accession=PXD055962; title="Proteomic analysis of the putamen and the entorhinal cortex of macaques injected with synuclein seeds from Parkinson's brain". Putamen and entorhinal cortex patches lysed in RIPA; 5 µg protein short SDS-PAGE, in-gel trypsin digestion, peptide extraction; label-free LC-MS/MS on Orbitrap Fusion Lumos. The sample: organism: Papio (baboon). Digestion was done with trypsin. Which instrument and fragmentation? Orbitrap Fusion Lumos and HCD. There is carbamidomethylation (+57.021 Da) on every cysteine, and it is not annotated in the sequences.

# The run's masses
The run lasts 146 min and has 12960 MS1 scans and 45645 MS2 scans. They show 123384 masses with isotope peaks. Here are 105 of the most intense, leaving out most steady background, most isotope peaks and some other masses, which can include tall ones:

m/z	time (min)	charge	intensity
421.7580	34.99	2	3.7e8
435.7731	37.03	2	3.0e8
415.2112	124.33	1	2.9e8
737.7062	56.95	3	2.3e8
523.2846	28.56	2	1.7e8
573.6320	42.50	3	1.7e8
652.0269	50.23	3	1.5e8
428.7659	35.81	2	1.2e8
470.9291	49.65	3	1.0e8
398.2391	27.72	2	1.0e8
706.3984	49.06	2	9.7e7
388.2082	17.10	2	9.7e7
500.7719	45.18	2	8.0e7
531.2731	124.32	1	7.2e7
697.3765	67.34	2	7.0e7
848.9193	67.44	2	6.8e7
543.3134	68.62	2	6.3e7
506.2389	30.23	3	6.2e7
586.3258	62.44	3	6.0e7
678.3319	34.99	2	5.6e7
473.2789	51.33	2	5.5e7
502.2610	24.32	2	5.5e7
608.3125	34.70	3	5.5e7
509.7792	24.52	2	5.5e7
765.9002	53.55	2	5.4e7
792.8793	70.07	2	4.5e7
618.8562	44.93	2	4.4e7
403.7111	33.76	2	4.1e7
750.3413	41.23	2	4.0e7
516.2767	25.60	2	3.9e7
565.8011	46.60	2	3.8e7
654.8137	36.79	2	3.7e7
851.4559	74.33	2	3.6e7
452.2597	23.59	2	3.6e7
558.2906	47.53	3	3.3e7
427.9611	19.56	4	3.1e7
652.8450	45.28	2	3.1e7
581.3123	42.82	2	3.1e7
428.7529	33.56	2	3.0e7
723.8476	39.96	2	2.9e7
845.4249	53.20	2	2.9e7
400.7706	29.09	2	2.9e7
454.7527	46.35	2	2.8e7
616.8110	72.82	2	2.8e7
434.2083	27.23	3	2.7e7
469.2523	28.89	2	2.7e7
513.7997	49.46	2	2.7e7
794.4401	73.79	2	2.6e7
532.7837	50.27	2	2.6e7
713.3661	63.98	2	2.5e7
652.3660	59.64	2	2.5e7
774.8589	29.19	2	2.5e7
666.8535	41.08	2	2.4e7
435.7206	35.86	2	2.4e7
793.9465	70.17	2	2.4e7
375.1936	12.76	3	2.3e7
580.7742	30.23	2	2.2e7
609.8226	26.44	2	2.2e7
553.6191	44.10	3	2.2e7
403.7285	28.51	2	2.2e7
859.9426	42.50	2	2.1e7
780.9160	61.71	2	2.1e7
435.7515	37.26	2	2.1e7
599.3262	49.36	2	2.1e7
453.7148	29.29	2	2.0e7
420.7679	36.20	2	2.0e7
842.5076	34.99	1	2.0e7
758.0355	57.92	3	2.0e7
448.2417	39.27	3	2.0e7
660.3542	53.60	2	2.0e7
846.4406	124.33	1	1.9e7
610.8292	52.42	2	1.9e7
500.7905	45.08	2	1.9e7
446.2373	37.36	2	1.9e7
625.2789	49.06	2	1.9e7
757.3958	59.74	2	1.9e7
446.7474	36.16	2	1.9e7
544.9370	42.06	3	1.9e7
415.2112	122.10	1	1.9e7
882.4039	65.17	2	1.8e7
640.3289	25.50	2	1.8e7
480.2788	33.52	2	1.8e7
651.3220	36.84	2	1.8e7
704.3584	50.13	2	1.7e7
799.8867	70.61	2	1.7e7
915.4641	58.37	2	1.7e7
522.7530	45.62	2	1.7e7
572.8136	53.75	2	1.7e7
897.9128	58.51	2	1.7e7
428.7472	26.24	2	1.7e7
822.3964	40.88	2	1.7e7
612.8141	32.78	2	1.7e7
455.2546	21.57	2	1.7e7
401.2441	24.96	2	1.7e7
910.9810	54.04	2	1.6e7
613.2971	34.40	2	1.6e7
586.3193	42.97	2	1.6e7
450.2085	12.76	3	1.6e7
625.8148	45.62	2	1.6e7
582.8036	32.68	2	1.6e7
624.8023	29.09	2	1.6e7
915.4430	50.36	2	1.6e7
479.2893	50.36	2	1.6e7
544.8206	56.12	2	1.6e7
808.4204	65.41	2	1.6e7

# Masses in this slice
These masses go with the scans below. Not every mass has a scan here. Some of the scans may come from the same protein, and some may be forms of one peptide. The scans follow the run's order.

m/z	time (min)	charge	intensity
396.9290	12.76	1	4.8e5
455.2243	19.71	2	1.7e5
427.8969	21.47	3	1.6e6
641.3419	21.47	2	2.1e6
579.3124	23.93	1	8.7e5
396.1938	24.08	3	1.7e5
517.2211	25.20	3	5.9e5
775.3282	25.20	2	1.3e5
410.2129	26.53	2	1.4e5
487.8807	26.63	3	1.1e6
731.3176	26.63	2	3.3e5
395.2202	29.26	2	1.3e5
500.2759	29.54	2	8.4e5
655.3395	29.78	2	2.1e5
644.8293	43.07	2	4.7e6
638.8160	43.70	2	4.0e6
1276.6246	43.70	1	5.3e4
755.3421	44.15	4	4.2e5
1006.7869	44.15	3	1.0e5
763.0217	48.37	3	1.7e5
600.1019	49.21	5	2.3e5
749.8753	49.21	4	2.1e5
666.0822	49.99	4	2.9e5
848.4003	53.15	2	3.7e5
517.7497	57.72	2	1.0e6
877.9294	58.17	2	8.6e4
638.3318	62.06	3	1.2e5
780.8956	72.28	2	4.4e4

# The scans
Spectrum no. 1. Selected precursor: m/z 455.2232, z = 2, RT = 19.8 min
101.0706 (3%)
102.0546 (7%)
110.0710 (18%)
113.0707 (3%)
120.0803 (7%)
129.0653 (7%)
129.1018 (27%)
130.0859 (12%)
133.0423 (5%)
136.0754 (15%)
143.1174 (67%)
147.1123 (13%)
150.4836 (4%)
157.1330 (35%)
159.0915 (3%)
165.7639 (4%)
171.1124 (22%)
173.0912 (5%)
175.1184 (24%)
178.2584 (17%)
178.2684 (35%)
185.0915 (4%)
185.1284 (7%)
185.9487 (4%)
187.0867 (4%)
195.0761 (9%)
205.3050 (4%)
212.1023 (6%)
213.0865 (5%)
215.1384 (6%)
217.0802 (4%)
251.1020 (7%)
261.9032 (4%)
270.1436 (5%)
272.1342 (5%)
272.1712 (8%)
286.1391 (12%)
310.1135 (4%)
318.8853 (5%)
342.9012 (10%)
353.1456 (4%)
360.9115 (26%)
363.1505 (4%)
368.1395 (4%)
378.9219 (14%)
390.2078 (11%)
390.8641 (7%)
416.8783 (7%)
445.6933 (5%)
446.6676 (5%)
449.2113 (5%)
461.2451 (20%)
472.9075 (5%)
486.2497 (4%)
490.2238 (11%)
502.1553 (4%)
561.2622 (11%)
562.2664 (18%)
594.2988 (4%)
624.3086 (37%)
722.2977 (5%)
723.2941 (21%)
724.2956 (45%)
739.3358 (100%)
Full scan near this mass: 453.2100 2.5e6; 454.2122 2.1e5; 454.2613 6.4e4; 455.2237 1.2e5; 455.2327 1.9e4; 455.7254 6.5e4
Candidate peptides: {"AVDYATNR": "firm"}
Source protein: Very long-chain specific acyl-CoA dehydrogenase, mitochondrial (ACADVL, A0A096P2M9, Papio anubis)
What each peak is: 175.1184 = y1 | 390.2078 = y3 | 461.2451 = y4 | 624.3086 = y5 | 739.3358 = y6 | 171.1124 = b2 | 286.1391 = b3 | 272.1342 = y2-NH3 | 143.1174 = a2 | 136.0754 = imm Y

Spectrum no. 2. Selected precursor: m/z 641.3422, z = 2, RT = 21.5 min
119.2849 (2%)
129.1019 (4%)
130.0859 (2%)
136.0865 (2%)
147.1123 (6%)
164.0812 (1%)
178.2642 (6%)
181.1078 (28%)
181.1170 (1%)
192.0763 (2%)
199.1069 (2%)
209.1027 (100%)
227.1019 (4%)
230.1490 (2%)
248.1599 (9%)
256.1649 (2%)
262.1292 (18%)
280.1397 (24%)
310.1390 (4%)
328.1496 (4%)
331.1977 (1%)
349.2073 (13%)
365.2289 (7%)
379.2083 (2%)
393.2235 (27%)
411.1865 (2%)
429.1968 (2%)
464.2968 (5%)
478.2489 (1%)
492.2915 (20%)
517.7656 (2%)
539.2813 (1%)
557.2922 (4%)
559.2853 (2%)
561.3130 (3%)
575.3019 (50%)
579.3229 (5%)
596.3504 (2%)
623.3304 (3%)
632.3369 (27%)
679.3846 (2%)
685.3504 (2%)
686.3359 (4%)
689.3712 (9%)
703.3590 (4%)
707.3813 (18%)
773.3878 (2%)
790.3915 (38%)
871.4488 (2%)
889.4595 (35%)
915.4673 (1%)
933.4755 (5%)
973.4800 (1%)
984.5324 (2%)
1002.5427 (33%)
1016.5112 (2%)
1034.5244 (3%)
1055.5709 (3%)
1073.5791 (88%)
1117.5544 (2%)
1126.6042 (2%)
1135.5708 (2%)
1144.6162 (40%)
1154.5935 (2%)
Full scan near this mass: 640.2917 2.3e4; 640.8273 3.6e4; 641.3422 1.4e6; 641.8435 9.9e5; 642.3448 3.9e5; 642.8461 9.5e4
Candidate peptides: {"HAALVSQPETTK": "firm"}
Source protein: Microtubule-associated protein (MAP2, A0A8I5NUT6, Papio anubis)
What each peak is: 147.1123 = y1 | 248.1599 = y2 | 349.2073 = y3 | 478.2489 = y4 | 575.3019 = y5 | 703.3590 = y6 | 790.3915 = y7 | 889.4595 = y8 | 1002.5427 = y9 | 1073.5791 = y10 | 1144.6162 = y11 | 209.1027 = b2 | 280.1397 = b3 | 393.2235 = b4 | 492.2915 = b5 | 579.3229 = b6 | 707.3813 = b7 | 933.4755 = b9 | 1034.5244 = b10 | 517.7656 = b10^2 | 1135.5708 = b11 | 129.1019 = y1-H2O | 130.0859 = y1-NH3 | 230.1490 = y2-H2O | 331.1977 = y3-H2O | 557.2922 = y5-H2O | 685.3504 = y6-H2O | 686.3359 = y6-NH3 | 871.4488 = y8-H2O | 984.5324 = y9-H2O | 1055.5709 = y10-H2O | 1126.6042 = y11-H2O | 262.1292 = b3-H2O | 561.3130 = b6-H2O | 689.3712 = b7-H2O | 915.4673 = b9-H2O | 1016.5112 = b10-H2O | 1117.5544 = b11-H2O | 559.2853 = b11-H2O^2 | 181.1078 = a2 | 365.2289 = a4 | 464.2968 = a5 | 679.3846 = a7 | 632.3369 = precursor-H2O^2 | 199.1069 = int. PE-CO | 227.1019 = int. PE | 256.1649 = int. AAL | 310.1390 = int. PET-H2O | 328.1496 = int. PET | 429.1968 = int. PETT

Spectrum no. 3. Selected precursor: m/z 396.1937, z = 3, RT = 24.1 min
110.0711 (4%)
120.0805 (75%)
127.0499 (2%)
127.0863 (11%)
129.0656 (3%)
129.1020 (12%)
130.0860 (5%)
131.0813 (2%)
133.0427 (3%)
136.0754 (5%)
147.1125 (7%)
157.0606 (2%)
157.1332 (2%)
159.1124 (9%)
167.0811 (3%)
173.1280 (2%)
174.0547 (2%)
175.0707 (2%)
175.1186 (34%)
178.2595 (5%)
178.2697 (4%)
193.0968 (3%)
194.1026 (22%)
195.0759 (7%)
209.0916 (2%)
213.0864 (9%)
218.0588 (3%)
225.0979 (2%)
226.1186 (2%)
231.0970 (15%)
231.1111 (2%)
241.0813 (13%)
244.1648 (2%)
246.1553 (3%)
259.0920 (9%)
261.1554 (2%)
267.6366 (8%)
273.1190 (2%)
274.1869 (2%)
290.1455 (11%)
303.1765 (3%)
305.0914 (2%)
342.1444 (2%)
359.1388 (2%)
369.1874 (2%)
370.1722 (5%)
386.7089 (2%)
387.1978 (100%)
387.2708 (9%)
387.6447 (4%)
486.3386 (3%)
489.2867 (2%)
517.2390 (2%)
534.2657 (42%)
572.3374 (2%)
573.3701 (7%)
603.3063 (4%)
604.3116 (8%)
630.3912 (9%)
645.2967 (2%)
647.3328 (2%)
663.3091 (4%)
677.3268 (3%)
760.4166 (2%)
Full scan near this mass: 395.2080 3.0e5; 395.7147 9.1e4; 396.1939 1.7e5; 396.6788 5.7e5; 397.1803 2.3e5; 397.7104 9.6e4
Candidate peptides: {"SDSHLSDALNK": "good"}
Source protein: Very long-chain specific acyl-CoA dehydrogenase, mitochondrial (ACADVL, A0A096P2M9, Papio anubis)
What each peak is: 147.1125 = y1 | 261.1554 = y2 | 131.0813 = y2^2 | 647.3328 = y6 | 760.4166 = y7 | 129.1020 = y1-H2O | 130.0860 = y1-NH3 | 175.0707 = a2 | 110.0711 = imm H

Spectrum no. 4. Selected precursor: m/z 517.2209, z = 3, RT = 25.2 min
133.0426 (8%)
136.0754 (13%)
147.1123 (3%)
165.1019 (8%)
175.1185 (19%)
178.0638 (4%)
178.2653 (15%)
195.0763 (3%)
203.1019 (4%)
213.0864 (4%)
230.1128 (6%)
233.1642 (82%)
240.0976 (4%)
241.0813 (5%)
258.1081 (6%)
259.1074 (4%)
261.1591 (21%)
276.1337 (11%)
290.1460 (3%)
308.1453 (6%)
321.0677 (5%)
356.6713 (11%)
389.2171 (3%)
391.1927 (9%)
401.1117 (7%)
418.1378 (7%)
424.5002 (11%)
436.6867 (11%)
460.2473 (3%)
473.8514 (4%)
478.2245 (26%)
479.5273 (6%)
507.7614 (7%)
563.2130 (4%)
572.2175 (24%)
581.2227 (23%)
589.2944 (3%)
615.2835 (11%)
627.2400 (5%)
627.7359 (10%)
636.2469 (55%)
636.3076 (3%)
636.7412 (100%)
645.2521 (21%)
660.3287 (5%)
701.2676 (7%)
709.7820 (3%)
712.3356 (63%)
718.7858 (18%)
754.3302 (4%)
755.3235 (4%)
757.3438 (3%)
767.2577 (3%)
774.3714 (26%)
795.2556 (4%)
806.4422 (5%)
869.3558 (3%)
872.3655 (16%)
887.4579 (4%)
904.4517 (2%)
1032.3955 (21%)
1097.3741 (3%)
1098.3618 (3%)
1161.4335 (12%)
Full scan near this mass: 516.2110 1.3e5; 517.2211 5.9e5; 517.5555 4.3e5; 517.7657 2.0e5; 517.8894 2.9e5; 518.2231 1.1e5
Candidate peptides: {"LFQECCPHSTDR": "firm"}
Source protein: Heterogeneous nuclear ribonucleoprotein K (HNRNPK, A0A2I3LSM4, Papio anubis)
What each peak is: 175.1185 = y1 | 290.1460 = y2 | 391.1927 = y3 | 478.2245 = y4 | 615.2835 = y5 | 308.1453 = y5^2 | 712.3356 = y6 | 356.6713 = y6^2 | 872.3655 = y7 | 436.6867 = y7^2 | 1032.3955 = y8 | 1161.4335 = y9 | 581.2227 = y9^2 | 645.2521 = y10^2 | 718.7858 = y11^2 | 479.5273 = y11^3 | 261.1591 = b2 | 389.2171 = b3 | 572.2175 = y9-H2O^2 | 636.2469 = y10-H2O^2 | 636.7412 = y10-NH3^2 | 709.7820 = y11-H2O^2 | 233.1642 = a2 | 230.1128 = int. QE-CO | 240.0976 = int. QE-H2O | 258.1081 = int. QE | 276.1337 = int. FQ | 321.0677 = int. CC | 418.1378 = int. QEC | 133.0426 = imm C(cam)
Looks chimeric with: FLNAENAQK/2 at m/z 517.77, with 147.1123 = y1 | 460.2473 = y4 | 589.2944 = y5 | 660.3287 = y6 | 774.3714 = y7 | 887.4579 = y8

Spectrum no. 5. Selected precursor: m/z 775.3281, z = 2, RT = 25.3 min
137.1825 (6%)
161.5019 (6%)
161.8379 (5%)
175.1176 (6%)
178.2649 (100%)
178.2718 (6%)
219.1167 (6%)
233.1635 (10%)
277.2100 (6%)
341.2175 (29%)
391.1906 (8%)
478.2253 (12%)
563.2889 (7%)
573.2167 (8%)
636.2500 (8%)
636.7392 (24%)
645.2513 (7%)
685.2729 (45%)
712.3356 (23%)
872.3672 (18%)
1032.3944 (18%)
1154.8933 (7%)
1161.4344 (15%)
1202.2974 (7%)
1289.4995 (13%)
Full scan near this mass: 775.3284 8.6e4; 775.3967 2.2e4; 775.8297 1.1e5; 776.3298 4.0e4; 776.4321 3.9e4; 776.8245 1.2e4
The same neutral mass as scan 4, in a different charge state and at about the same time. Shared peaks include that scan's y1, y3, y4, y6, y7, y8, y9 and y10^2.
Candidate peptides: {"LFQECCPHSTDR": "firm"}
Source protein: Heterogeneous nuclear ribonucleoprotein K (HNRNPK, A0A2I3LSM4, Papio anubis)
What each peak is: 175.1176 = y1 | 391.1906 = y3 | 478.2253 = y4 | 712.3356 = y6 | 872.3672 = y7 | 1032.3944 = y8 | 1161.4344 = y9 | 1289.4995 = y10 | 645.2513 = y10^2 | 636.2500 = y10-H2O^2 | 636.7392 = y10-NH3^2 | 233.1635 = a2

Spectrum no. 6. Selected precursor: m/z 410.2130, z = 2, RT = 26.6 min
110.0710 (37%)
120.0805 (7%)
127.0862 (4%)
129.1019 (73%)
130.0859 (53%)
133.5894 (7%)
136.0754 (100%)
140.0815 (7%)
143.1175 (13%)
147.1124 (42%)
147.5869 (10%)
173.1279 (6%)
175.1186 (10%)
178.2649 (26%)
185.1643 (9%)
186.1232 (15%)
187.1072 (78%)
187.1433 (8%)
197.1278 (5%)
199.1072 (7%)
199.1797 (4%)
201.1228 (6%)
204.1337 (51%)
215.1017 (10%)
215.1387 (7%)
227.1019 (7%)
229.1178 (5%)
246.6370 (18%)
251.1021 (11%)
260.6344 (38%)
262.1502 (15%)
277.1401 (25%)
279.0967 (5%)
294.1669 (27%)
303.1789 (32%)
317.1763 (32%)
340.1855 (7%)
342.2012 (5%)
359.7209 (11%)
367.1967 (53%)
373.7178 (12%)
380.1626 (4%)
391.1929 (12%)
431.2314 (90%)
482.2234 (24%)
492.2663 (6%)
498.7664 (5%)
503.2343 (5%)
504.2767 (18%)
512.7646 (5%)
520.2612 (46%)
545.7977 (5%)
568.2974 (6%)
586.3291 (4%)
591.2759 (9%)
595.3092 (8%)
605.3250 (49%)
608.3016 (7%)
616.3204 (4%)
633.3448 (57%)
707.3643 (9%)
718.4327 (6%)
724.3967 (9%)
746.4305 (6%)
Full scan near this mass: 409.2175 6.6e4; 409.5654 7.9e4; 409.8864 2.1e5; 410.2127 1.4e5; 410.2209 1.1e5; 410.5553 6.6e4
Candidate peptides: {"DVTLESR": "good"}
Source protein: Serine--tRNA ligase, cytoplasmic (SARS1, A0A2I3MLZ3, Papio anubis)
What each peak is: 175.1186 = y1 | 262.1502 = y2 | 391.1929 = y3 | 504.2767 = y4 | 605.3250 = y5 | 215.1017 = b2 | 187.1072 = a2
Looks chimeric with: HRPELIDYGK/3 at m/z 409.89, with 147.1124 = y1 | 204.1337 = y2 | 294.1669 = b2 | 367.1967 = y3 | 482.2234 = y4 | 520.2612 = b4 | 595.3092 = y5 | 633.3448 = b5 | 746.4305 = b6

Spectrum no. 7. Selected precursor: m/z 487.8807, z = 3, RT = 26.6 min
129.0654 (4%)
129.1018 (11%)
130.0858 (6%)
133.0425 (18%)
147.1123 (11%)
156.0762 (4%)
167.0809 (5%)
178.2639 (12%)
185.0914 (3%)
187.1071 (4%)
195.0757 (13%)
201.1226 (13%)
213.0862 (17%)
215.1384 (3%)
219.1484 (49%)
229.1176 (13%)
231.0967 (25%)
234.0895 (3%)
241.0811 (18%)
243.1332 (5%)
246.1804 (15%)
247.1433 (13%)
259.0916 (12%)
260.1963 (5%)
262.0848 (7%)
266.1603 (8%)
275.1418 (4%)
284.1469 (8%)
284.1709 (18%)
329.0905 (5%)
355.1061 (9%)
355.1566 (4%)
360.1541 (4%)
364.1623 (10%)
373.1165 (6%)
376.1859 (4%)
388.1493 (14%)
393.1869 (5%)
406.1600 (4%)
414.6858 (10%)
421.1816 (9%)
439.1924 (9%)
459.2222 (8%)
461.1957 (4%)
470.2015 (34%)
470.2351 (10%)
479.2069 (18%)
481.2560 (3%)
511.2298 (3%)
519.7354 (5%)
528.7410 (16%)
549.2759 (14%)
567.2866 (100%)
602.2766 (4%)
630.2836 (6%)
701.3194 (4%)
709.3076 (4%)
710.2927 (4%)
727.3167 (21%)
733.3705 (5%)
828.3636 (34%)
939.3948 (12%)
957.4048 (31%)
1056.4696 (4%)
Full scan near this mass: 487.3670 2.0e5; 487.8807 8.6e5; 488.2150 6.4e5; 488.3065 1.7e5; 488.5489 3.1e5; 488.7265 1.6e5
Candidate peptides: {"EEFVETCPGEHK": "firm"}
Source protein: Microtubule-associated protein (MAP2, A0A8I5NUT6, Papio anubis)
What each peak is: 147.1123 = y1 | 284.1709 = y2 | 470.2351 = y4 | 567.2866 = y5 | 284.1469 = y5^2 | 727.3167 = y6 | 364.1623 = y6^2 | 828.3636 = y7 | 414.6858 = y7^2 | 957.4048 = y8 | 479.2069 = y8^2 | 1056.4696 = y9 | 528.7410 = y9^2 | 602.2766 = y10^2 | 259.0916 = b2 | 406.1600 = b3 | 129.1018 = y1-H2O | 130.0858 = y1-NH3 | 266.1603 = y2-H2O | 549.2759 = y5-H2O | 275.1418 = y5-H2O^2 | 709.3076 = y6-H2O | 710.2927 = y6-NH3 | 355.1566 = y6-H2O^2 | 939.3948 = y8-H2O | 470.2015 = y8-H2O^2 | 519.7354 = y9-H2O^2 | 241.0811 = b2-H2O | 388.1493 = b3-H2O | 231.0967 = a2 | 201.1226 = int. VE-CO | 219.1484 = int. FV-CO | 229.1176 = int. VE | 234.0895 = int. TC-CO | 247.1433 = int. FV | 262.0848 = int. TC | 376.1859 = int. EFV | 421.1816 = int. PGEH | 133.0425 = imm C(cam)

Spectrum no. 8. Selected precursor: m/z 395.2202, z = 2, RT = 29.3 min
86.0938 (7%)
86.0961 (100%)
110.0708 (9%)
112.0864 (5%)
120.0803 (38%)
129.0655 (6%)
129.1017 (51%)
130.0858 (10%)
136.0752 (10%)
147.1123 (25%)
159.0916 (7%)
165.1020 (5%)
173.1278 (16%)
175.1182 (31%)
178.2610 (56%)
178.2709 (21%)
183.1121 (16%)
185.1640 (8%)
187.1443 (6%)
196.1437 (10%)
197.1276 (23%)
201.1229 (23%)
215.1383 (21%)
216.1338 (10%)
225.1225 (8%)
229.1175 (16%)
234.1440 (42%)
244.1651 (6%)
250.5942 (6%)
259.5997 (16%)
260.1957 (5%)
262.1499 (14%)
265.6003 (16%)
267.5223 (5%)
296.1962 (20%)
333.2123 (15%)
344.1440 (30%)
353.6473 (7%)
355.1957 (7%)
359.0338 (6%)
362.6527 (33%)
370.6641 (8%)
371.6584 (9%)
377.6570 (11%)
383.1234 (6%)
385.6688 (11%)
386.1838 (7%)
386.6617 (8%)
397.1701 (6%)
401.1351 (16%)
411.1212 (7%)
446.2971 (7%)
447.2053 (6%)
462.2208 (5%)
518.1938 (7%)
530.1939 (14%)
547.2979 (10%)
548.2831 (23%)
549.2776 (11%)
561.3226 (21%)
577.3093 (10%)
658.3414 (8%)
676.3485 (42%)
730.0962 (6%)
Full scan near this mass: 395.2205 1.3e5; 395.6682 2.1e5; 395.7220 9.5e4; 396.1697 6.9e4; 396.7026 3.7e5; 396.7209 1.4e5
Candidate peptides: {"LDDLVSK": "firm"}
Source protein: Synaptobrevin homolog YKT6 (A0A8I5R6G2, Papio anubis)
What each peak is: 147.1123 = y1 | 234.1440 = y2 | 333.2123 = y3 | 446.2971 = y4 | 561.3226 = y5 | 676.3485 = y6 | 229.1175 = b2 | 344.1440 = b3 | 129.1017 = y1-H2O | 130.0858 = y1-NH3 | 216.1338 = y2-H2O | 215.1383 = y4-NH3^2 | 658.3414 = y6-H2O | 201.1229 = a2 | 86.0961 = imm L/I

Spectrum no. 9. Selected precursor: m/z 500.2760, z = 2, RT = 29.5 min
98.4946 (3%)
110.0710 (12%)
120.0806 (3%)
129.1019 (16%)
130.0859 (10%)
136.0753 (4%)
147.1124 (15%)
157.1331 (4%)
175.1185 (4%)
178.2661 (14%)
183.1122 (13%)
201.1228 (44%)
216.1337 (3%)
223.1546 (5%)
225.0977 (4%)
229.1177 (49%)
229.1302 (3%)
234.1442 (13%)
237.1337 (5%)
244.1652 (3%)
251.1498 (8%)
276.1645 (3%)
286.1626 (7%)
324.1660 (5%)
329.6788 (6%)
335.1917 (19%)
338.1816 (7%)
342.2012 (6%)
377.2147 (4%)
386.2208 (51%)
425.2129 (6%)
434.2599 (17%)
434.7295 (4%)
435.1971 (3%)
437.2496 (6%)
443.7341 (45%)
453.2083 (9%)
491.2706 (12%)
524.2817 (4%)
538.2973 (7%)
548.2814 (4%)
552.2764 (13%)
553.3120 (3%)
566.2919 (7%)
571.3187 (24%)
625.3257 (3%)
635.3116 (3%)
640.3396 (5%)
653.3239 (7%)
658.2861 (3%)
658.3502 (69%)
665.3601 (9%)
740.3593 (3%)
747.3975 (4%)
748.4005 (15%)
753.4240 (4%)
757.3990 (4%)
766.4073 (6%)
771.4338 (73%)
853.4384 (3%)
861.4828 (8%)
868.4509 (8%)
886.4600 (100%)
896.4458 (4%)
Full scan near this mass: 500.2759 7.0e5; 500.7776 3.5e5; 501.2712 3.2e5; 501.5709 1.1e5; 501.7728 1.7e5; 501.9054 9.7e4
Candidate peptides: {"IDLSHVTSK": "firm"}
Source protein: Microtubule-associated protein (MAP2, A0A8I5NUT6, Papio anubis)
What each peak is: 147.1124 = y1 | 234.1442 = y2 | 335.1917 = y3 | 434.2599 = y4 | 571.3187 = y5 | 286.1626 = y5^2 | 658.3502 = y6 | 329.6788 = y6^2 | 771.4338 = y7 | 386.2208 = y7^2 | 886.4600 = y8 | 443.7341 = y8^2 | 229.1177 = b2 | 342.2012 = b3 | 566.2919 = b5 | 665.3601 = b6 | 766.4073 = b7 | 853.4384 = b8 | 129.1019 = y1-H2O | 130.0859 = y1-NH3 | 216.1337 = y2-H2O | 553.3120 = y5-H2O | 640.3396 = y6-H2O | 753.4240 = y7-H2O | 377.2147 = y7-H2O^2 | 868.4509 = y8-H2O | 434.7295 = y8-H2O^2 | 548.2814 = b5-H2O | 748.4005 = b7-H2O | 201.1228 = a2 | 538.2973 = a5 | 491.2706 = precursor-H2O^2 | 225.0977 = int. SH | 237.1337 = int. HV | 324.1660 = int. SHV | 338.1816 = int. LSH | 425.2129 = int. SHVT | 437.2496 = int. LSHV | 453.2083 = int. DLSH | 110.0710 = imm H

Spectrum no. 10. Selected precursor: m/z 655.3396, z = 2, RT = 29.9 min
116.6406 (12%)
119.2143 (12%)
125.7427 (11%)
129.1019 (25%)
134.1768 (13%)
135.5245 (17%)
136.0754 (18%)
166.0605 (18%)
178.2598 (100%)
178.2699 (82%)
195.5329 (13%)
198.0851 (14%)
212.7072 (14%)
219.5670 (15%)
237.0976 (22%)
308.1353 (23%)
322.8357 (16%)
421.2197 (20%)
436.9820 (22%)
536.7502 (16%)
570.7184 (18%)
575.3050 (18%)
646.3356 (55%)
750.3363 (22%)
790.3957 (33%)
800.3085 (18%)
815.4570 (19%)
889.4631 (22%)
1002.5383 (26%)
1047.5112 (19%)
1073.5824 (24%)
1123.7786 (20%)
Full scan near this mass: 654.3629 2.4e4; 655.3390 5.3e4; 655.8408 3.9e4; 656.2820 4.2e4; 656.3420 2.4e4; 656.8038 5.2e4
Relative to scan 2, the neutral mass is about 27.99 Da heavier. Recurring here: scan 2's y5, y7, y8, y9 and y10. Moved by the same mass: scan 2's b2 to 237.0976, b3 to 308.1353, b4 to 421.2197.
Candidate peptides: {"(+27.99)-HAALVSQPETTK": "good"}
Source protein: Microtubule-associated protein (MAP2, A0A8I5NUT6, Papio anubis)
What each peak is: 575.3050 = y5 | 790.3957 = y7 | 889.4631 = y8 | 1002.5383 = y9 | 1073.5824 = y10 | 166.0605 = b1 | 237.0976 = b2 | 308.1353 = b3 | 421.2197 = b4 | 129.1019 = y1-H2O | 646.3356 = precursor-H2O^2

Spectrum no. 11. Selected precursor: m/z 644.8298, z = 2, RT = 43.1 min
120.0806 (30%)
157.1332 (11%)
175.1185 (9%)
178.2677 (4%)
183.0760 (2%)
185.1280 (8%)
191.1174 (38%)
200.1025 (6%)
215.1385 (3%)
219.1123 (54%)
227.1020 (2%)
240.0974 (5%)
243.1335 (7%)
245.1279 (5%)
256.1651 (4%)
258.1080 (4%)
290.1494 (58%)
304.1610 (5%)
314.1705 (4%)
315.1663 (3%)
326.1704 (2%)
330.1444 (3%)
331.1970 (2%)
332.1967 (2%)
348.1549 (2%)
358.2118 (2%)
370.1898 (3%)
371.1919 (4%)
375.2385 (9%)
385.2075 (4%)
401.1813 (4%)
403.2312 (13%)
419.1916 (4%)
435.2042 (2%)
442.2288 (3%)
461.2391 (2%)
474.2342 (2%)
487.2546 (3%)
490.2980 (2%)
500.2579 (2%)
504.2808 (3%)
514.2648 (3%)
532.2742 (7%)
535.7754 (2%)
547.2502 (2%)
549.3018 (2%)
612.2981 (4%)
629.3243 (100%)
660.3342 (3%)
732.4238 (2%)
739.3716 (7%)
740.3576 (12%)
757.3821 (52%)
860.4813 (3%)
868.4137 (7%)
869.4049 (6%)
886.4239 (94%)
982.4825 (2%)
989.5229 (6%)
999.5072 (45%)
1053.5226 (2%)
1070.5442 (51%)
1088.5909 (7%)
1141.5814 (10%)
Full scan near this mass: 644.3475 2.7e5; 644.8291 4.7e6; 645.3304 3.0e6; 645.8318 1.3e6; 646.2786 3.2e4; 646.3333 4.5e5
Candidate peptides: {"FAALEQPEVER": "firm"}
Source protein: Microtubule-associated protein (MAP2, A0A8I5NUT6, Papio anubis)
What each peak is: 175.1185 = y1 | 304.1610 = y2 | 629.3243 = y5 | 315.1663 = y5^2 | 999.5072 = y8 | 500.2579 = y8^2 | 1070.5442 = y9 | 535.7754 = y9^2 | 1141.5814 = y10 | 219.1123 = b2 | 290.1494 = b3 | 403.2312 = b4 | 532.2742 = b5 | 660.3342 = b6 | 757.3821 = b7 | 886.4239 = b8 | 612.2981 = y5-NH3 | 370.1898 = y6-H2O^2 | 435.2042 = y7-NH3^2 | 982.4825 = y8-NH3 | 1053.5226 = y9-NH3 | 514.2648 = b5-H2O | 739.3716 = b7-H2O | 740.3576 = b7-NH3 | 868.4137 = b8-H2O | 869.4049 = b8-NH3 | 191.1174 = a2 | 375.2385 = a4 | 504.2808 = a5 | 157.1332 = int. AL-CO | 185.1280 = int. AL | 215.1385 = int. LE-CO | 227.1020 = int. PE | 240.0974 = int. EQ-H2O | 243.1335 = int. LE | 256.1651 = int. AAL | 258.1080 = int. EQ | 314.1705 = int. ALE | 326.1704 = int. PEV | 371.1919 = int. LEQ | 385.2075 = int. AALE | 442.2288 = int. ALEQ | 120.0806 = imm F

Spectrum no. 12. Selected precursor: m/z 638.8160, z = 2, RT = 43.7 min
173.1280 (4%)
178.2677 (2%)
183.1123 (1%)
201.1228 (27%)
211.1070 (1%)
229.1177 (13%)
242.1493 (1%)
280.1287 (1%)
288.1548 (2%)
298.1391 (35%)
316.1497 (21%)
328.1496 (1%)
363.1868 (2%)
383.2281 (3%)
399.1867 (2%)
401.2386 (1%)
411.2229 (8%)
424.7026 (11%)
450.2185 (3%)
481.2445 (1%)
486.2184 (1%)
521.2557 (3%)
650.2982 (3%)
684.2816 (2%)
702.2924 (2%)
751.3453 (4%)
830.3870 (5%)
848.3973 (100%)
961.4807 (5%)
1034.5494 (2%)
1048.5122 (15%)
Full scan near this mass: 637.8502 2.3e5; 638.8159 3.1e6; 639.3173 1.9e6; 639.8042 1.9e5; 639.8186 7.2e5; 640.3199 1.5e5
Candidate peptides: {"DLSIPTEASSEK": "firm"}
Source protein: Microtubule-associated protein (MAP2, A0A8I5NUT6, Papio anubis)
What each peak is: 363.1868 = y3 | 450.2185 = y4 | 521.2557 = y5 | 650.2982 = y6 | 751.3453 = y7 | 848.3973 = y8 | 424.7026 = y8^2 | 961.4807 = y9 | 481.2445 = y9^2 | 1048.5122 = y10 | 229.1177 = b2 | 316.1497 = b3 | 830.3870 = y8-H2O | 211.1070 = b2-H2O | 298.1391 = b3-H2O | 411.2229 = b4-H2O | 201.1228 = a2 | 288.1548 = a3 | 328.1496 = int. PTE | 399.1867 = int. PTEA | 486.2184 = int. PTEAS

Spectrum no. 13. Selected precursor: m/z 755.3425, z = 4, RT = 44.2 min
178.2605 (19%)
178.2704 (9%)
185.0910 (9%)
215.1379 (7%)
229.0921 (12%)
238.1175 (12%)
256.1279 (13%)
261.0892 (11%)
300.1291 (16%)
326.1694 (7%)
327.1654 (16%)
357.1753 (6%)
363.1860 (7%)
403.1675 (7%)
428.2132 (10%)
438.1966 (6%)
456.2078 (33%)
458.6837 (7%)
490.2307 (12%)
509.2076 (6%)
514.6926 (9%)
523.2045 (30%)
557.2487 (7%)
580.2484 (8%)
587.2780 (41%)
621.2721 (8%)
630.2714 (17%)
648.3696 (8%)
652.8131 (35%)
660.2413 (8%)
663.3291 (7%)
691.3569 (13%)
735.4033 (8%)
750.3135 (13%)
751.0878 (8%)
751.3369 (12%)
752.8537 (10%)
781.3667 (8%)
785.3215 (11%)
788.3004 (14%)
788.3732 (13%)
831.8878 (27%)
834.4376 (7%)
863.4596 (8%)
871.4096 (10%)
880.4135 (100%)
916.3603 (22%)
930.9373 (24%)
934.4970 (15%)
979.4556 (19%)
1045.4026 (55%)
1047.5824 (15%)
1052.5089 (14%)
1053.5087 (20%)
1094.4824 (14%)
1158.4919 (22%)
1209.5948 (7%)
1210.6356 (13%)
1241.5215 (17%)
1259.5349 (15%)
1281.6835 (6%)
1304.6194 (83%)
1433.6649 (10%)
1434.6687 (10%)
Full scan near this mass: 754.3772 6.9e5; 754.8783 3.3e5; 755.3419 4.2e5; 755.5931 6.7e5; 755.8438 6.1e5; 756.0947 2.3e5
Candidate peptides: {"MEFHDQQELTPSAAEPLDTKEEESEK": "firm"}
Source protein: Microtubule-associated protein (MAP2, A0A8I5NUT6, Papio anubis)
What each peak is: 363.1860 = y3 | 621.2721 = y5 | 750.3135 = y6 | 979.4556 = y8 | 490.2307 = y8^2 | 1094.4824 = y9 | 1304.6194 = y11 | 652.8131 = y11^2 | 1433.6649 = y12 | 752.8537 = y13^2 | 788.3732 = y14^2 | 831.8878 = y15^2 | 880.4135 = y16^2 | 587.2780 = y16^3 | 930.9373 = y17^2 | 261.0892 = b2 | 660.2413 = b5 | 788.3004 = b6 | 916.3603 = b7 | 458.6837 = b7^2 | 1045.4026 = b8 | 523.2045 = b8^2 | 1158.4919 = b9 | 1259.5349 = b10 | 630.2714 = b10^2 | 871.4096 = y16-H2O^2 | 514.6926 = b8-NH3^2 | 1241.5215 = b10-H2O | 751.0878 = precursor-NH3^4 | 185.0910 = int. PS | 215.1379 = int. LT | 238.1175 = int. PSA-H2O | 256.1279 = int. PSA | 326.1694 = int. PLD | 327.1654 = int. PSAA | 357.1753 = int. TPSA | 456.2078 = int. PSAAE | 509.2076 = int. HDQQ | 751.3369 = precursor-NH3^4+i | 1434.6687 = y12+i

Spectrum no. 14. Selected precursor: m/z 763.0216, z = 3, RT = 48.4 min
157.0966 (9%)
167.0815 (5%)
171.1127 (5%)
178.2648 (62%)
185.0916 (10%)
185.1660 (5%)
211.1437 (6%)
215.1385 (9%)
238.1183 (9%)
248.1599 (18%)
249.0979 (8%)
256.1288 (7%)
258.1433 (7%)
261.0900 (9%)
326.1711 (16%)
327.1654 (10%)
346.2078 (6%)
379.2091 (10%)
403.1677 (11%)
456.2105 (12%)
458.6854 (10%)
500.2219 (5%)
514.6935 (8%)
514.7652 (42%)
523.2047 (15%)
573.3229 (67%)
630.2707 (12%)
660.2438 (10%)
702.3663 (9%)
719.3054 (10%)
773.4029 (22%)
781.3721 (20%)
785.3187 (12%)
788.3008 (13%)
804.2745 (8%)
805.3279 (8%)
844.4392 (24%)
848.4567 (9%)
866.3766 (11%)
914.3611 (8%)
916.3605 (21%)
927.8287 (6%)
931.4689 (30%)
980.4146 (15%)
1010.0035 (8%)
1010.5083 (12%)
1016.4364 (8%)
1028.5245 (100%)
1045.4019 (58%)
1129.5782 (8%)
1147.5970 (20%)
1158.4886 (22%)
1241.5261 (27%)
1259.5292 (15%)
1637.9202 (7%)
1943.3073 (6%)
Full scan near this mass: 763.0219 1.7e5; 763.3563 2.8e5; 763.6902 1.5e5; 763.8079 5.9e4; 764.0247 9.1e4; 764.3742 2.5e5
Against scan 13, the neutral mass is about 731.30 Da lighter. Recurring here: scan 13's b6, b7, b7^2, b8, b8^2, b9, b10 and b10^2. Moved by the same mass, divided by the ion's charge: scan 13's y8 to 248.1599 (y2 here), y11 to 573.3229 (y5 here), y12 to 702.3663 (y6 here), y16^2 to 514.7652 (y10^2 here).
Candidate peptides: {"MEFHDQQELTPSAAEPLDTK": "firm"}
Source protein: Microtubule-associated protein (MAP2, A0A8I5NUT6, Papio anubis)
What each peak is: 248.1599 = y2 | 573.3229 = y5 | 702.3663 = y6 | 773.4029 = y7 | 844.4392 = y8 | 931.4689 = y9 | 1028.5245 = y10 | 514.7652 = y10^2 | 1129.5782 = y11 | 261.0900 = b2 | 660.2438 = b5 | 788.3008 = b6 | 916.3605 = b7 | 458.6854 = b7^2 | 1045.4019 = b8 | 523.2047 = b8^2 | 1158.4886 = b9 | 1259.5292 = b10 | 630.2707 = b10^2 | 1010.5083 = y10-H2O | 514.6935 = b8-NH3^2 | 1241.5261 = b10-H2O | 157.0966 = int. PS-CO | 167.0815 = int. PS-H2O | 185.0916 = int. PS | 211.1437 = int. PL | 215.1385 = int. LT | 238.1183 = int. PSA-H2O | 256.1288 = int. PSA | 326.1711 = int. PLD | 327.1654 = int. PSAA | 456.2105 = int. PSAAE

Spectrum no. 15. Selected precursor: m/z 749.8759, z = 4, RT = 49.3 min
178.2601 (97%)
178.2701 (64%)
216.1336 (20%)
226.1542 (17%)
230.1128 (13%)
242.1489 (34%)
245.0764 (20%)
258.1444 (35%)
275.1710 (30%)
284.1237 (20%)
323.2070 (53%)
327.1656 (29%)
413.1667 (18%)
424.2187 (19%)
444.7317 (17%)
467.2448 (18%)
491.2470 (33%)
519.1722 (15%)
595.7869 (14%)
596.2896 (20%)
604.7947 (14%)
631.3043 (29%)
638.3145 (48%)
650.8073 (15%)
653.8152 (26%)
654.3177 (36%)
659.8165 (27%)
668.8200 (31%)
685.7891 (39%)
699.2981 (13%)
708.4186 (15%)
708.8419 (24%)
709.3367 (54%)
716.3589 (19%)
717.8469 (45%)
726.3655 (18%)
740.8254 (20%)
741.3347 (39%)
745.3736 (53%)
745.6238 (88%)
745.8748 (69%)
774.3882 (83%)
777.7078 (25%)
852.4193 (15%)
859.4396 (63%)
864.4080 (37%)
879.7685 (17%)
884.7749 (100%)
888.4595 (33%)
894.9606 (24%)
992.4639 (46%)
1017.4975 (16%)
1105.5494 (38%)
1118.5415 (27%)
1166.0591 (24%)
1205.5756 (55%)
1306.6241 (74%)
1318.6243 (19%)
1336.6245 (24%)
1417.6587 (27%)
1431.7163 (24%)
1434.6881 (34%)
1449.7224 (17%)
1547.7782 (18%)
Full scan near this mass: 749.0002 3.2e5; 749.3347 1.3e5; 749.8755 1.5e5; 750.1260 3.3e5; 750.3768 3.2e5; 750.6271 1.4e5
Candidate peptides: {"ESKPPKPADEEAGIIQTSTEHIFSEQK": "firm"}
Source protein: Microtubule-associated protein (MAP2, A0A8I5NUT6, Papio anubis)
What each peak is: 275.1710 = y2 | 491.2470 = y4 | 638.3145 = y5 | 888.4595 = y7 | 444.7317 = y7^2 | 1017.4975 = y8 | 1118.5415 = y9 | 1205.5756 = y10 | 1306.6241 = y11 | 653.8152 = y11^2 | 1434.6881 = y12 | 717.8469 = y12^2 | 1547.7782 = y13 | 774.3882 = y13^2 | 859.4396 = y15^2 | 894.9606 = y16^2 | 852.4193 = y23^3 | 884.7749 = y24^3 | 604.7947 = b11^2 | 1336.6245 = b13 | 668.8200 = b13^2 | 1449.7224 = b14 | 258.1444 = y2-NH3 | 1417.6587 = y12-NH3 | 708.8419 = y12-H2O^2 | 709.3367 = y12-NH3^2 | 327.1656 = b3-H2O | 424.2187 = b4-H2O | 595.7869 = b11-H2O^2 | 631.3043 = b12-H2O^2 | 1318.6243 = b13-H2O | 659.8165 = b13-H2O^2 | 1431.7163 = b14-H2O | 716.3589 = b14-H2O^2 | 745.3736 = precursor-H2O^4 | 745.6238 = precursor-NH3^4 | 216.1336 = int. SK | 226.1542 = int. KP | 230.1128 = int. QT | 242.1489 = int. IQ | 245.0764 = int. DE | 284.1237 = int. PAD | 323.2070 = int. KPP | 413.1667 = int. PADE | 596.2896 = b11-H2O^2+i | 654.3177 = y11^2+i | 745.8748 = precursor-NH3^4+i

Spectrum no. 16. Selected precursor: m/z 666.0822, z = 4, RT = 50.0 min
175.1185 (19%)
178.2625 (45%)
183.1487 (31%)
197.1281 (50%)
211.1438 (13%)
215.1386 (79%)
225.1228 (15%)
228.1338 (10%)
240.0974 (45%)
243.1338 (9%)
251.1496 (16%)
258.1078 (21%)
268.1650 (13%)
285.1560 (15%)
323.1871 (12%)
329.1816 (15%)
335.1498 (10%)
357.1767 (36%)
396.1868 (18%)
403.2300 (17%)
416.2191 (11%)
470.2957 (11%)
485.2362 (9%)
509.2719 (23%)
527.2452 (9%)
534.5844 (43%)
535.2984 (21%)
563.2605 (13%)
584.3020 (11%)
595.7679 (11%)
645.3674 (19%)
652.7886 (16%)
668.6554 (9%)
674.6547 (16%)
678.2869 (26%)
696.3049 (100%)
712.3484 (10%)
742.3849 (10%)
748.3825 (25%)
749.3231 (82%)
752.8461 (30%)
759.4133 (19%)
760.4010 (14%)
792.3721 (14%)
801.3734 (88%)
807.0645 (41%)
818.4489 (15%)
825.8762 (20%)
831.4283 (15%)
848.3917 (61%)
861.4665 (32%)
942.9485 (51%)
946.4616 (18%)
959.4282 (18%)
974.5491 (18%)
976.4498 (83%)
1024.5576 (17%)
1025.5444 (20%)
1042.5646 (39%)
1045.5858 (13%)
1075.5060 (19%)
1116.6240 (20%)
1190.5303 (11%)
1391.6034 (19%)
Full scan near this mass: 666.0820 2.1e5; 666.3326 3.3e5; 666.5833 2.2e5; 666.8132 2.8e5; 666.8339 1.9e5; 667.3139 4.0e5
Candidate peptides: {"EIGNLLHPSVPISNDEDADNKVER": "firm"}
Source protein: Serine--tRNA ligase, cytoplasmic (SARS1, A0A2I3MLZ3, Papio anubis)
What each peak is: 175.1185 = y1 | 403.2300 = y3 | 645.3674 = y5 | 323.1871 = y5^2 | 760.4010 = y6 | 831.4283 = y7 | 416.2191 = y7^2 | 946.4616 = y8 | 1075.5060 = y9 | 1190.5303 = y10 | 595.7679 = y10^2 | 652.7886 = y11^2 | 1391.6034 = y12 | 696.3049 = y12^2 | 752.8461 = y13^2 | 801.3734 = y14^2 | 534.5844 = y14^3 | 942.9485 = y17^2 | 674.6547 = y18^3 | 712.3484 = y19^3 | 807.0645 = y22^3 | 243.1338 = b2 | 742.3849 = y6-H2O | 792.3721 = y14-H2O^2 | 225.1228 = b2-H2O | 396.1868 = b4-H2O | 509.2719 = b5-H2O | 759.4133 = b7-H2O | 1042.5646 = b10-H2O | 215.1386 = a2 | 183.1487 = int. PI-CO | 197.1281 = int. VP | 211.1438 = int. PI | 228.1338 = int. NL | 251.1496 = int. LH | 285.1560 = int. IGN | 527.2452 = int. PISND
Looks chimeric with: LTAALLESTANVK/2 at m/z 665.88, with 470.2957 = b5 | 748.3825 = y7 | 861.4665 = y8 | 974.5491 = y9 | 1045.5858 = y10 | 1116.6240 = y11

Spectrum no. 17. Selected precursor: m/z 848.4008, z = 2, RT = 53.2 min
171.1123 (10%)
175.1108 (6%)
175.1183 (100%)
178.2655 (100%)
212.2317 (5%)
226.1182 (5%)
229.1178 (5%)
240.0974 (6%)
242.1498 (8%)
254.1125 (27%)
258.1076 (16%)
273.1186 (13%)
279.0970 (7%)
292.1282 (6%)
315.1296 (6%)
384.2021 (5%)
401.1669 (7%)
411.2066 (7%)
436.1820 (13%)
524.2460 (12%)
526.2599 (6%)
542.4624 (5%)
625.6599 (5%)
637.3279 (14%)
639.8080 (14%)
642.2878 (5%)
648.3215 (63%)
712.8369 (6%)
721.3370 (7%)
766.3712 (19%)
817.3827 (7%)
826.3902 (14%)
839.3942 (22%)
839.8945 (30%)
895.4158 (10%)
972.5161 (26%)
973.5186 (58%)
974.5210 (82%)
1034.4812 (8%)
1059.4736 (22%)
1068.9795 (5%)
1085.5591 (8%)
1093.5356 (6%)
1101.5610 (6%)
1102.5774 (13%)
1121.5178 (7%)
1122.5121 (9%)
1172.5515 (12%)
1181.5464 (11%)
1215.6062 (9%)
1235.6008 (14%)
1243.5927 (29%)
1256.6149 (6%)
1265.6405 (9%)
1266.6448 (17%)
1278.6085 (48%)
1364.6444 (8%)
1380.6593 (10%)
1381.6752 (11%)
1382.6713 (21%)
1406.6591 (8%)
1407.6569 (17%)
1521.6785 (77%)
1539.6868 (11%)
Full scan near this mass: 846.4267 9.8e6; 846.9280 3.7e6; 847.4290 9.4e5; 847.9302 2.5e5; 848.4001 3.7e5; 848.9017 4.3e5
Candidate peptides: {"(+42.01)-TQEPFREELAYDR": "firm"}
Source protein: Modulator of VRAC current 1 (MLC1, A0A2I3LZ86, Papio anubis)
What each peak is: 175.1183 = y1 | 524.2460 = y4 | 637.3279 = y5 | 766.3712 = y6 | 895.4158 = y7 | 526.2599 = y8^2 | 648.3215 = y10^2 | 712.8369 = y11^2 | 401.1669 = b3 | 1059.4736 = b8 | 1172.5515 = b9 | 1243.5927 = b10 | 1406.6591 = b11 | 1521.6785 = b12 | 273.1186 = y2-NH3 | 436.1820 = y3-NH3 | 1034.4812 = y8-NH3 | 1181.5464 = y9-NH3 | 1278.6085 = y10-NH3 | 639.8080 = y10-NH3^2 | 1407.6569 = y11-NH3 | 254.1125 = b2-H2O | 839.3942 = precursor-H2O^2 | 839.8945 = precursor-NH3^2 | 240.0974 = int. QE-H2O | 258.1076 = int. QE | 279.0970 = int. YD

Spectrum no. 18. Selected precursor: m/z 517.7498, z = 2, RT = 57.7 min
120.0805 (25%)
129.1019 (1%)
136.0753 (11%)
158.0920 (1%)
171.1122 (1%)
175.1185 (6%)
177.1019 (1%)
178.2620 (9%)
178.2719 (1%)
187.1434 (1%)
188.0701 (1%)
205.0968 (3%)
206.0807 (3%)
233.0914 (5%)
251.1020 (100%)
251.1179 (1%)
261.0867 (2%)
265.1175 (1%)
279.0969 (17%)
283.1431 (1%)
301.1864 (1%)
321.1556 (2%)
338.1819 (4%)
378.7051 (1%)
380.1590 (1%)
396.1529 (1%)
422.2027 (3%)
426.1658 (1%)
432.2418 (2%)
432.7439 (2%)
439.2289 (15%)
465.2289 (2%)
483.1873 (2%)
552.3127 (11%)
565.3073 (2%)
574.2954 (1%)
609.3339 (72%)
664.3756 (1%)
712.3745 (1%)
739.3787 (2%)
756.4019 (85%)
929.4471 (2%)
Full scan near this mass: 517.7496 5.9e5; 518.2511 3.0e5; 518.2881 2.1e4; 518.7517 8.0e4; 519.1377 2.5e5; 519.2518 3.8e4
Candidate peptides: {"DYFGLTYR": "firm"}
Source protein: Erythrocyte membrane protein band 4.1 like 3 (EPB41L3, A0A2I3MPL2, Papio anubis)
What each peak is: 175.1185 = y1 | 338.1819 = y2 | 439.2289 = y3 | 552.3127 = y4 | 609.3339 = y5 | 756.4019 = y6 | 378.7051 = y6^2 | 279.0969 = b2 | 426.1658 = b3 | 483.1873 = b4 | 158.0920 = y1-NH3 | 321.1556 = y2-NH3 | 422.2027 = y3-NH3 | 739.3787 = y6-NH3 | 261.0867 = b2-H2O | 251.1020 = a2 | 171.1122 = int. GL | 177.1019 = int. FG-CO | 205.0968 = int. FG | 265.1175 = int. TY | 120.0805 = imm F | 136.0753 = imm Y

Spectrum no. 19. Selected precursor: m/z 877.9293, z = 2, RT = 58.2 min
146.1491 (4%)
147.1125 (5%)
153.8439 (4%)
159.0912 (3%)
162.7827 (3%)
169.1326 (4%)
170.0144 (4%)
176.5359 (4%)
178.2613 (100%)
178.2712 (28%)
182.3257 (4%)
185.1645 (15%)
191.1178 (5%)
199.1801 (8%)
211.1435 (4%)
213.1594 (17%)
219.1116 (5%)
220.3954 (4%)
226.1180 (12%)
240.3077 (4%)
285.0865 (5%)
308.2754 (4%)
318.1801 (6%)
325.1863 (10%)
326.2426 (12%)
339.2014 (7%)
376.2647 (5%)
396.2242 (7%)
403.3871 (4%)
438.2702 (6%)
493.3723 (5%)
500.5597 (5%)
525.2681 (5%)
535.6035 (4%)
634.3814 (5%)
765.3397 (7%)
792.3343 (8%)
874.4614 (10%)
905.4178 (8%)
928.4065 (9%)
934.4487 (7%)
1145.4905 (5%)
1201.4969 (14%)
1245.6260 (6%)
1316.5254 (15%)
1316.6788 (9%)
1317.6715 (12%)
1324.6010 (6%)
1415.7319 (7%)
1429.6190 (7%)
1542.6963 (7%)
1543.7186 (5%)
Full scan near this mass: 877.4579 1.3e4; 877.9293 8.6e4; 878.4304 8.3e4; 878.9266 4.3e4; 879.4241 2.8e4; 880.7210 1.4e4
Candidate peptides: unassigned

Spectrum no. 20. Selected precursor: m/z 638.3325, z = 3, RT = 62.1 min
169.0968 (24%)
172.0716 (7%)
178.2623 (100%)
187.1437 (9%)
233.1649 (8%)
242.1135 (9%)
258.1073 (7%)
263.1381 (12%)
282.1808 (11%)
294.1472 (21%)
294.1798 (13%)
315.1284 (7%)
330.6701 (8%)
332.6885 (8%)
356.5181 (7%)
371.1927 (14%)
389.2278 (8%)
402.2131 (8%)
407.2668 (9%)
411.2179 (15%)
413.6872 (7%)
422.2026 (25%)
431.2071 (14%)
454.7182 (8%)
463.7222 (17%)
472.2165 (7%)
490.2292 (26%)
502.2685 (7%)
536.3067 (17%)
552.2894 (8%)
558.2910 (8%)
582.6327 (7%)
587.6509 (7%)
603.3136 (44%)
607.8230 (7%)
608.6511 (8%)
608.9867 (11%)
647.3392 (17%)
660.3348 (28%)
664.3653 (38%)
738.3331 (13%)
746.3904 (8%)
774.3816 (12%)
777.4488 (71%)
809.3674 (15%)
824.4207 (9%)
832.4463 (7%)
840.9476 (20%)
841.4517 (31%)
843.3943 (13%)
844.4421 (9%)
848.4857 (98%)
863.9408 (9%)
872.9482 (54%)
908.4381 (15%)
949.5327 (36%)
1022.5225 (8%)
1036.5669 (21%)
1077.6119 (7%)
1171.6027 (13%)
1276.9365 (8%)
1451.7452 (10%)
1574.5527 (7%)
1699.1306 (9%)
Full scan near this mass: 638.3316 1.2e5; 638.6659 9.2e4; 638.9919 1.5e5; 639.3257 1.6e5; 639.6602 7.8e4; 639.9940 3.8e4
Candidate peptides: {"APPALFGHTLVASLEDM(+15.99)K": "good"}
Source protein: Microtubule-associated protein (MAP2, A0A8I5NUT6, Papio anubis)
What each peak is: 294.1472 = y2 | 738.3331 = y6 | 809.3674 = y7 | 908.4381 = y8 | 454.7182 = y8^2 | 824.4207 = y15^2 | 872.9482 = y16^2 | 169.0968 = b2 | 844.4421 = y8-CH4SO | 840.9476 = y16-CH4SO^2 | 863.9408 = y16-H2O^2 | 841.4517 = y16-CH4SO^2+i

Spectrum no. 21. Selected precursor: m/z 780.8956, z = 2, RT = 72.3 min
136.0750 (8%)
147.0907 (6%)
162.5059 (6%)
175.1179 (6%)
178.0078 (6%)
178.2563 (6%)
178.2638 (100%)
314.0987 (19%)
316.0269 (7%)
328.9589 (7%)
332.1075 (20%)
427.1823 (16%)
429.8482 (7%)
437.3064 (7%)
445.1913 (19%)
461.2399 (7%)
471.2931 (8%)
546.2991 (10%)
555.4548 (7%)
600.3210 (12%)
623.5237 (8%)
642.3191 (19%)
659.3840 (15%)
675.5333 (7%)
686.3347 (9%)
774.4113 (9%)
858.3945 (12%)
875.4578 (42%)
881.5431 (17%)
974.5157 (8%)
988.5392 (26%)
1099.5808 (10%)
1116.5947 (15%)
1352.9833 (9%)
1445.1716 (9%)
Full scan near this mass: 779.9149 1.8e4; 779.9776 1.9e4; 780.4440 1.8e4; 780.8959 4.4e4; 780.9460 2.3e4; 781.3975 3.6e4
Candidate peptides: {"(+27.99)-SDTLQITDLGVSGAR": "fair", "S(+27.99)DTLQITDLGVSGAR": "speculative"}
Too few site-determining ions to place the modification firmly.
Source protein: Microtubule-associated protein (MAP2, A0A8I5NUT6, Papio anubis)
What each peak is under the best match: 175.1179 = y1 | 546.2991 = y6 | 659.3840 = y7 | 774.4113 = y8 | 875.4578 = y9 | 988.5392 = y10 | 1116.5947 = y11 | 332.1075 = b3 | 445.1913 = b4 | 686.3347 = b6 | 1099.5808 = y11-NH3 | 314.0987 = b3-H2O | 427.1823 = b4-H2O

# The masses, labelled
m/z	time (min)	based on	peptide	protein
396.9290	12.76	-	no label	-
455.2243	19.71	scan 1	AVDYATNR	ACADVL
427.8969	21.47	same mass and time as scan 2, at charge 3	HAALVSQPETTK	MAP2
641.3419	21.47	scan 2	HAALVSQPETTK	MAP2
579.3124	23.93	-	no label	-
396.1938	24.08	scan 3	SDSHLSDALNK	ACADVL
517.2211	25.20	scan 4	LFQECCPHSTDR	HNRNPK
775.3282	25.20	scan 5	LFQECCPHSTDR	HNRNPK
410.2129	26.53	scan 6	DVTLESR	SARS1
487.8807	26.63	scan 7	EEFVETCPGEHK	MAP2
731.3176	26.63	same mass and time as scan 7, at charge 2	EEFVETCPGEHK	MAP2
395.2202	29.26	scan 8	LDDLVSK	Synaptobrevin homolog YKT6 (A0A8I5R6G2)
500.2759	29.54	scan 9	IDLSHVTSK	MAP2
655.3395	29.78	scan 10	(+27.99)-HAALVSQPETTK	MAP2
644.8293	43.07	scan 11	FAALEQPEVER	MAP2
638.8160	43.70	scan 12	DLSIPTEASSEK	MAP2
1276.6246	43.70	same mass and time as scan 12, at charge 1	DLSIPTEASSEK	MAP2
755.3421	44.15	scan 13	MEFHDQQELTPSAAEPLDTKEEESEK	MAP2
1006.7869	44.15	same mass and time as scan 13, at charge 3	MEFHDQQELTPSAAEPLDTKEEESEK	MAP2
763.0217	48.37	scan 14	MEFHDQQELTPSAAEPLDTK	MAP2
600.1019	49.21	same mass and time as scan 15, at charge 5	ESKPPKPADEEAGIIQTSTEHIFSEQK	MAP2
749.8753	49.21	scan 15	ESKPPKPADEEAGIIQTSTEHIFSEQK	MAP2
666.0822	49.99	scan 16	EIGNLLHPSVPISNDEDADNKVER	SARS1
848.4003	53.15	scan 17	(+42.01)-TQEPFREELAYDR	MLC1
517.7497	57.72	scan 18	DYFGLTYR	EPB41L3
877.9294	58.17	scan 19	no label	-
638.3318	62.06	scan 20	APPALFGHTLVASLEDM(+15.99)K	MAP2
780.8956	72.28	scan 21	(+27.99)-SDTLQITDLGVSGAR (site uncertain)	MAP2

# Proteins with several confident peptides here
- Scans 1 and 3: 2 peptides of Very long-chain specific acyl-CoA dehydrogenase, mitochondrial (ACADVL, A0A096P2M9, Papio anubis). These scans cover residues 52-62 and 359-366 of its 655 residues.
- Scans 2, 7, 9, 10, 11, 12, 13, 14, 15, 20 and 21: 10 peptides of Microtubule-associated protein (MAP2, A0A8I5NUT6, Papio anubis). These scans cover residues 241-266, 276-287, 303-320, 541-567, 1085-1096, 1334-1360, 1393-1403 and 1838-1846 of its 1994 residues.
- Scans 6 and 16: 2 peptides of Serine--tRNA ligase, cytoplasmic (SARS1, A0A2I3MLZ3, Papio anubis). These scans cover residues 134-157 and 521-527 of its 536 residues.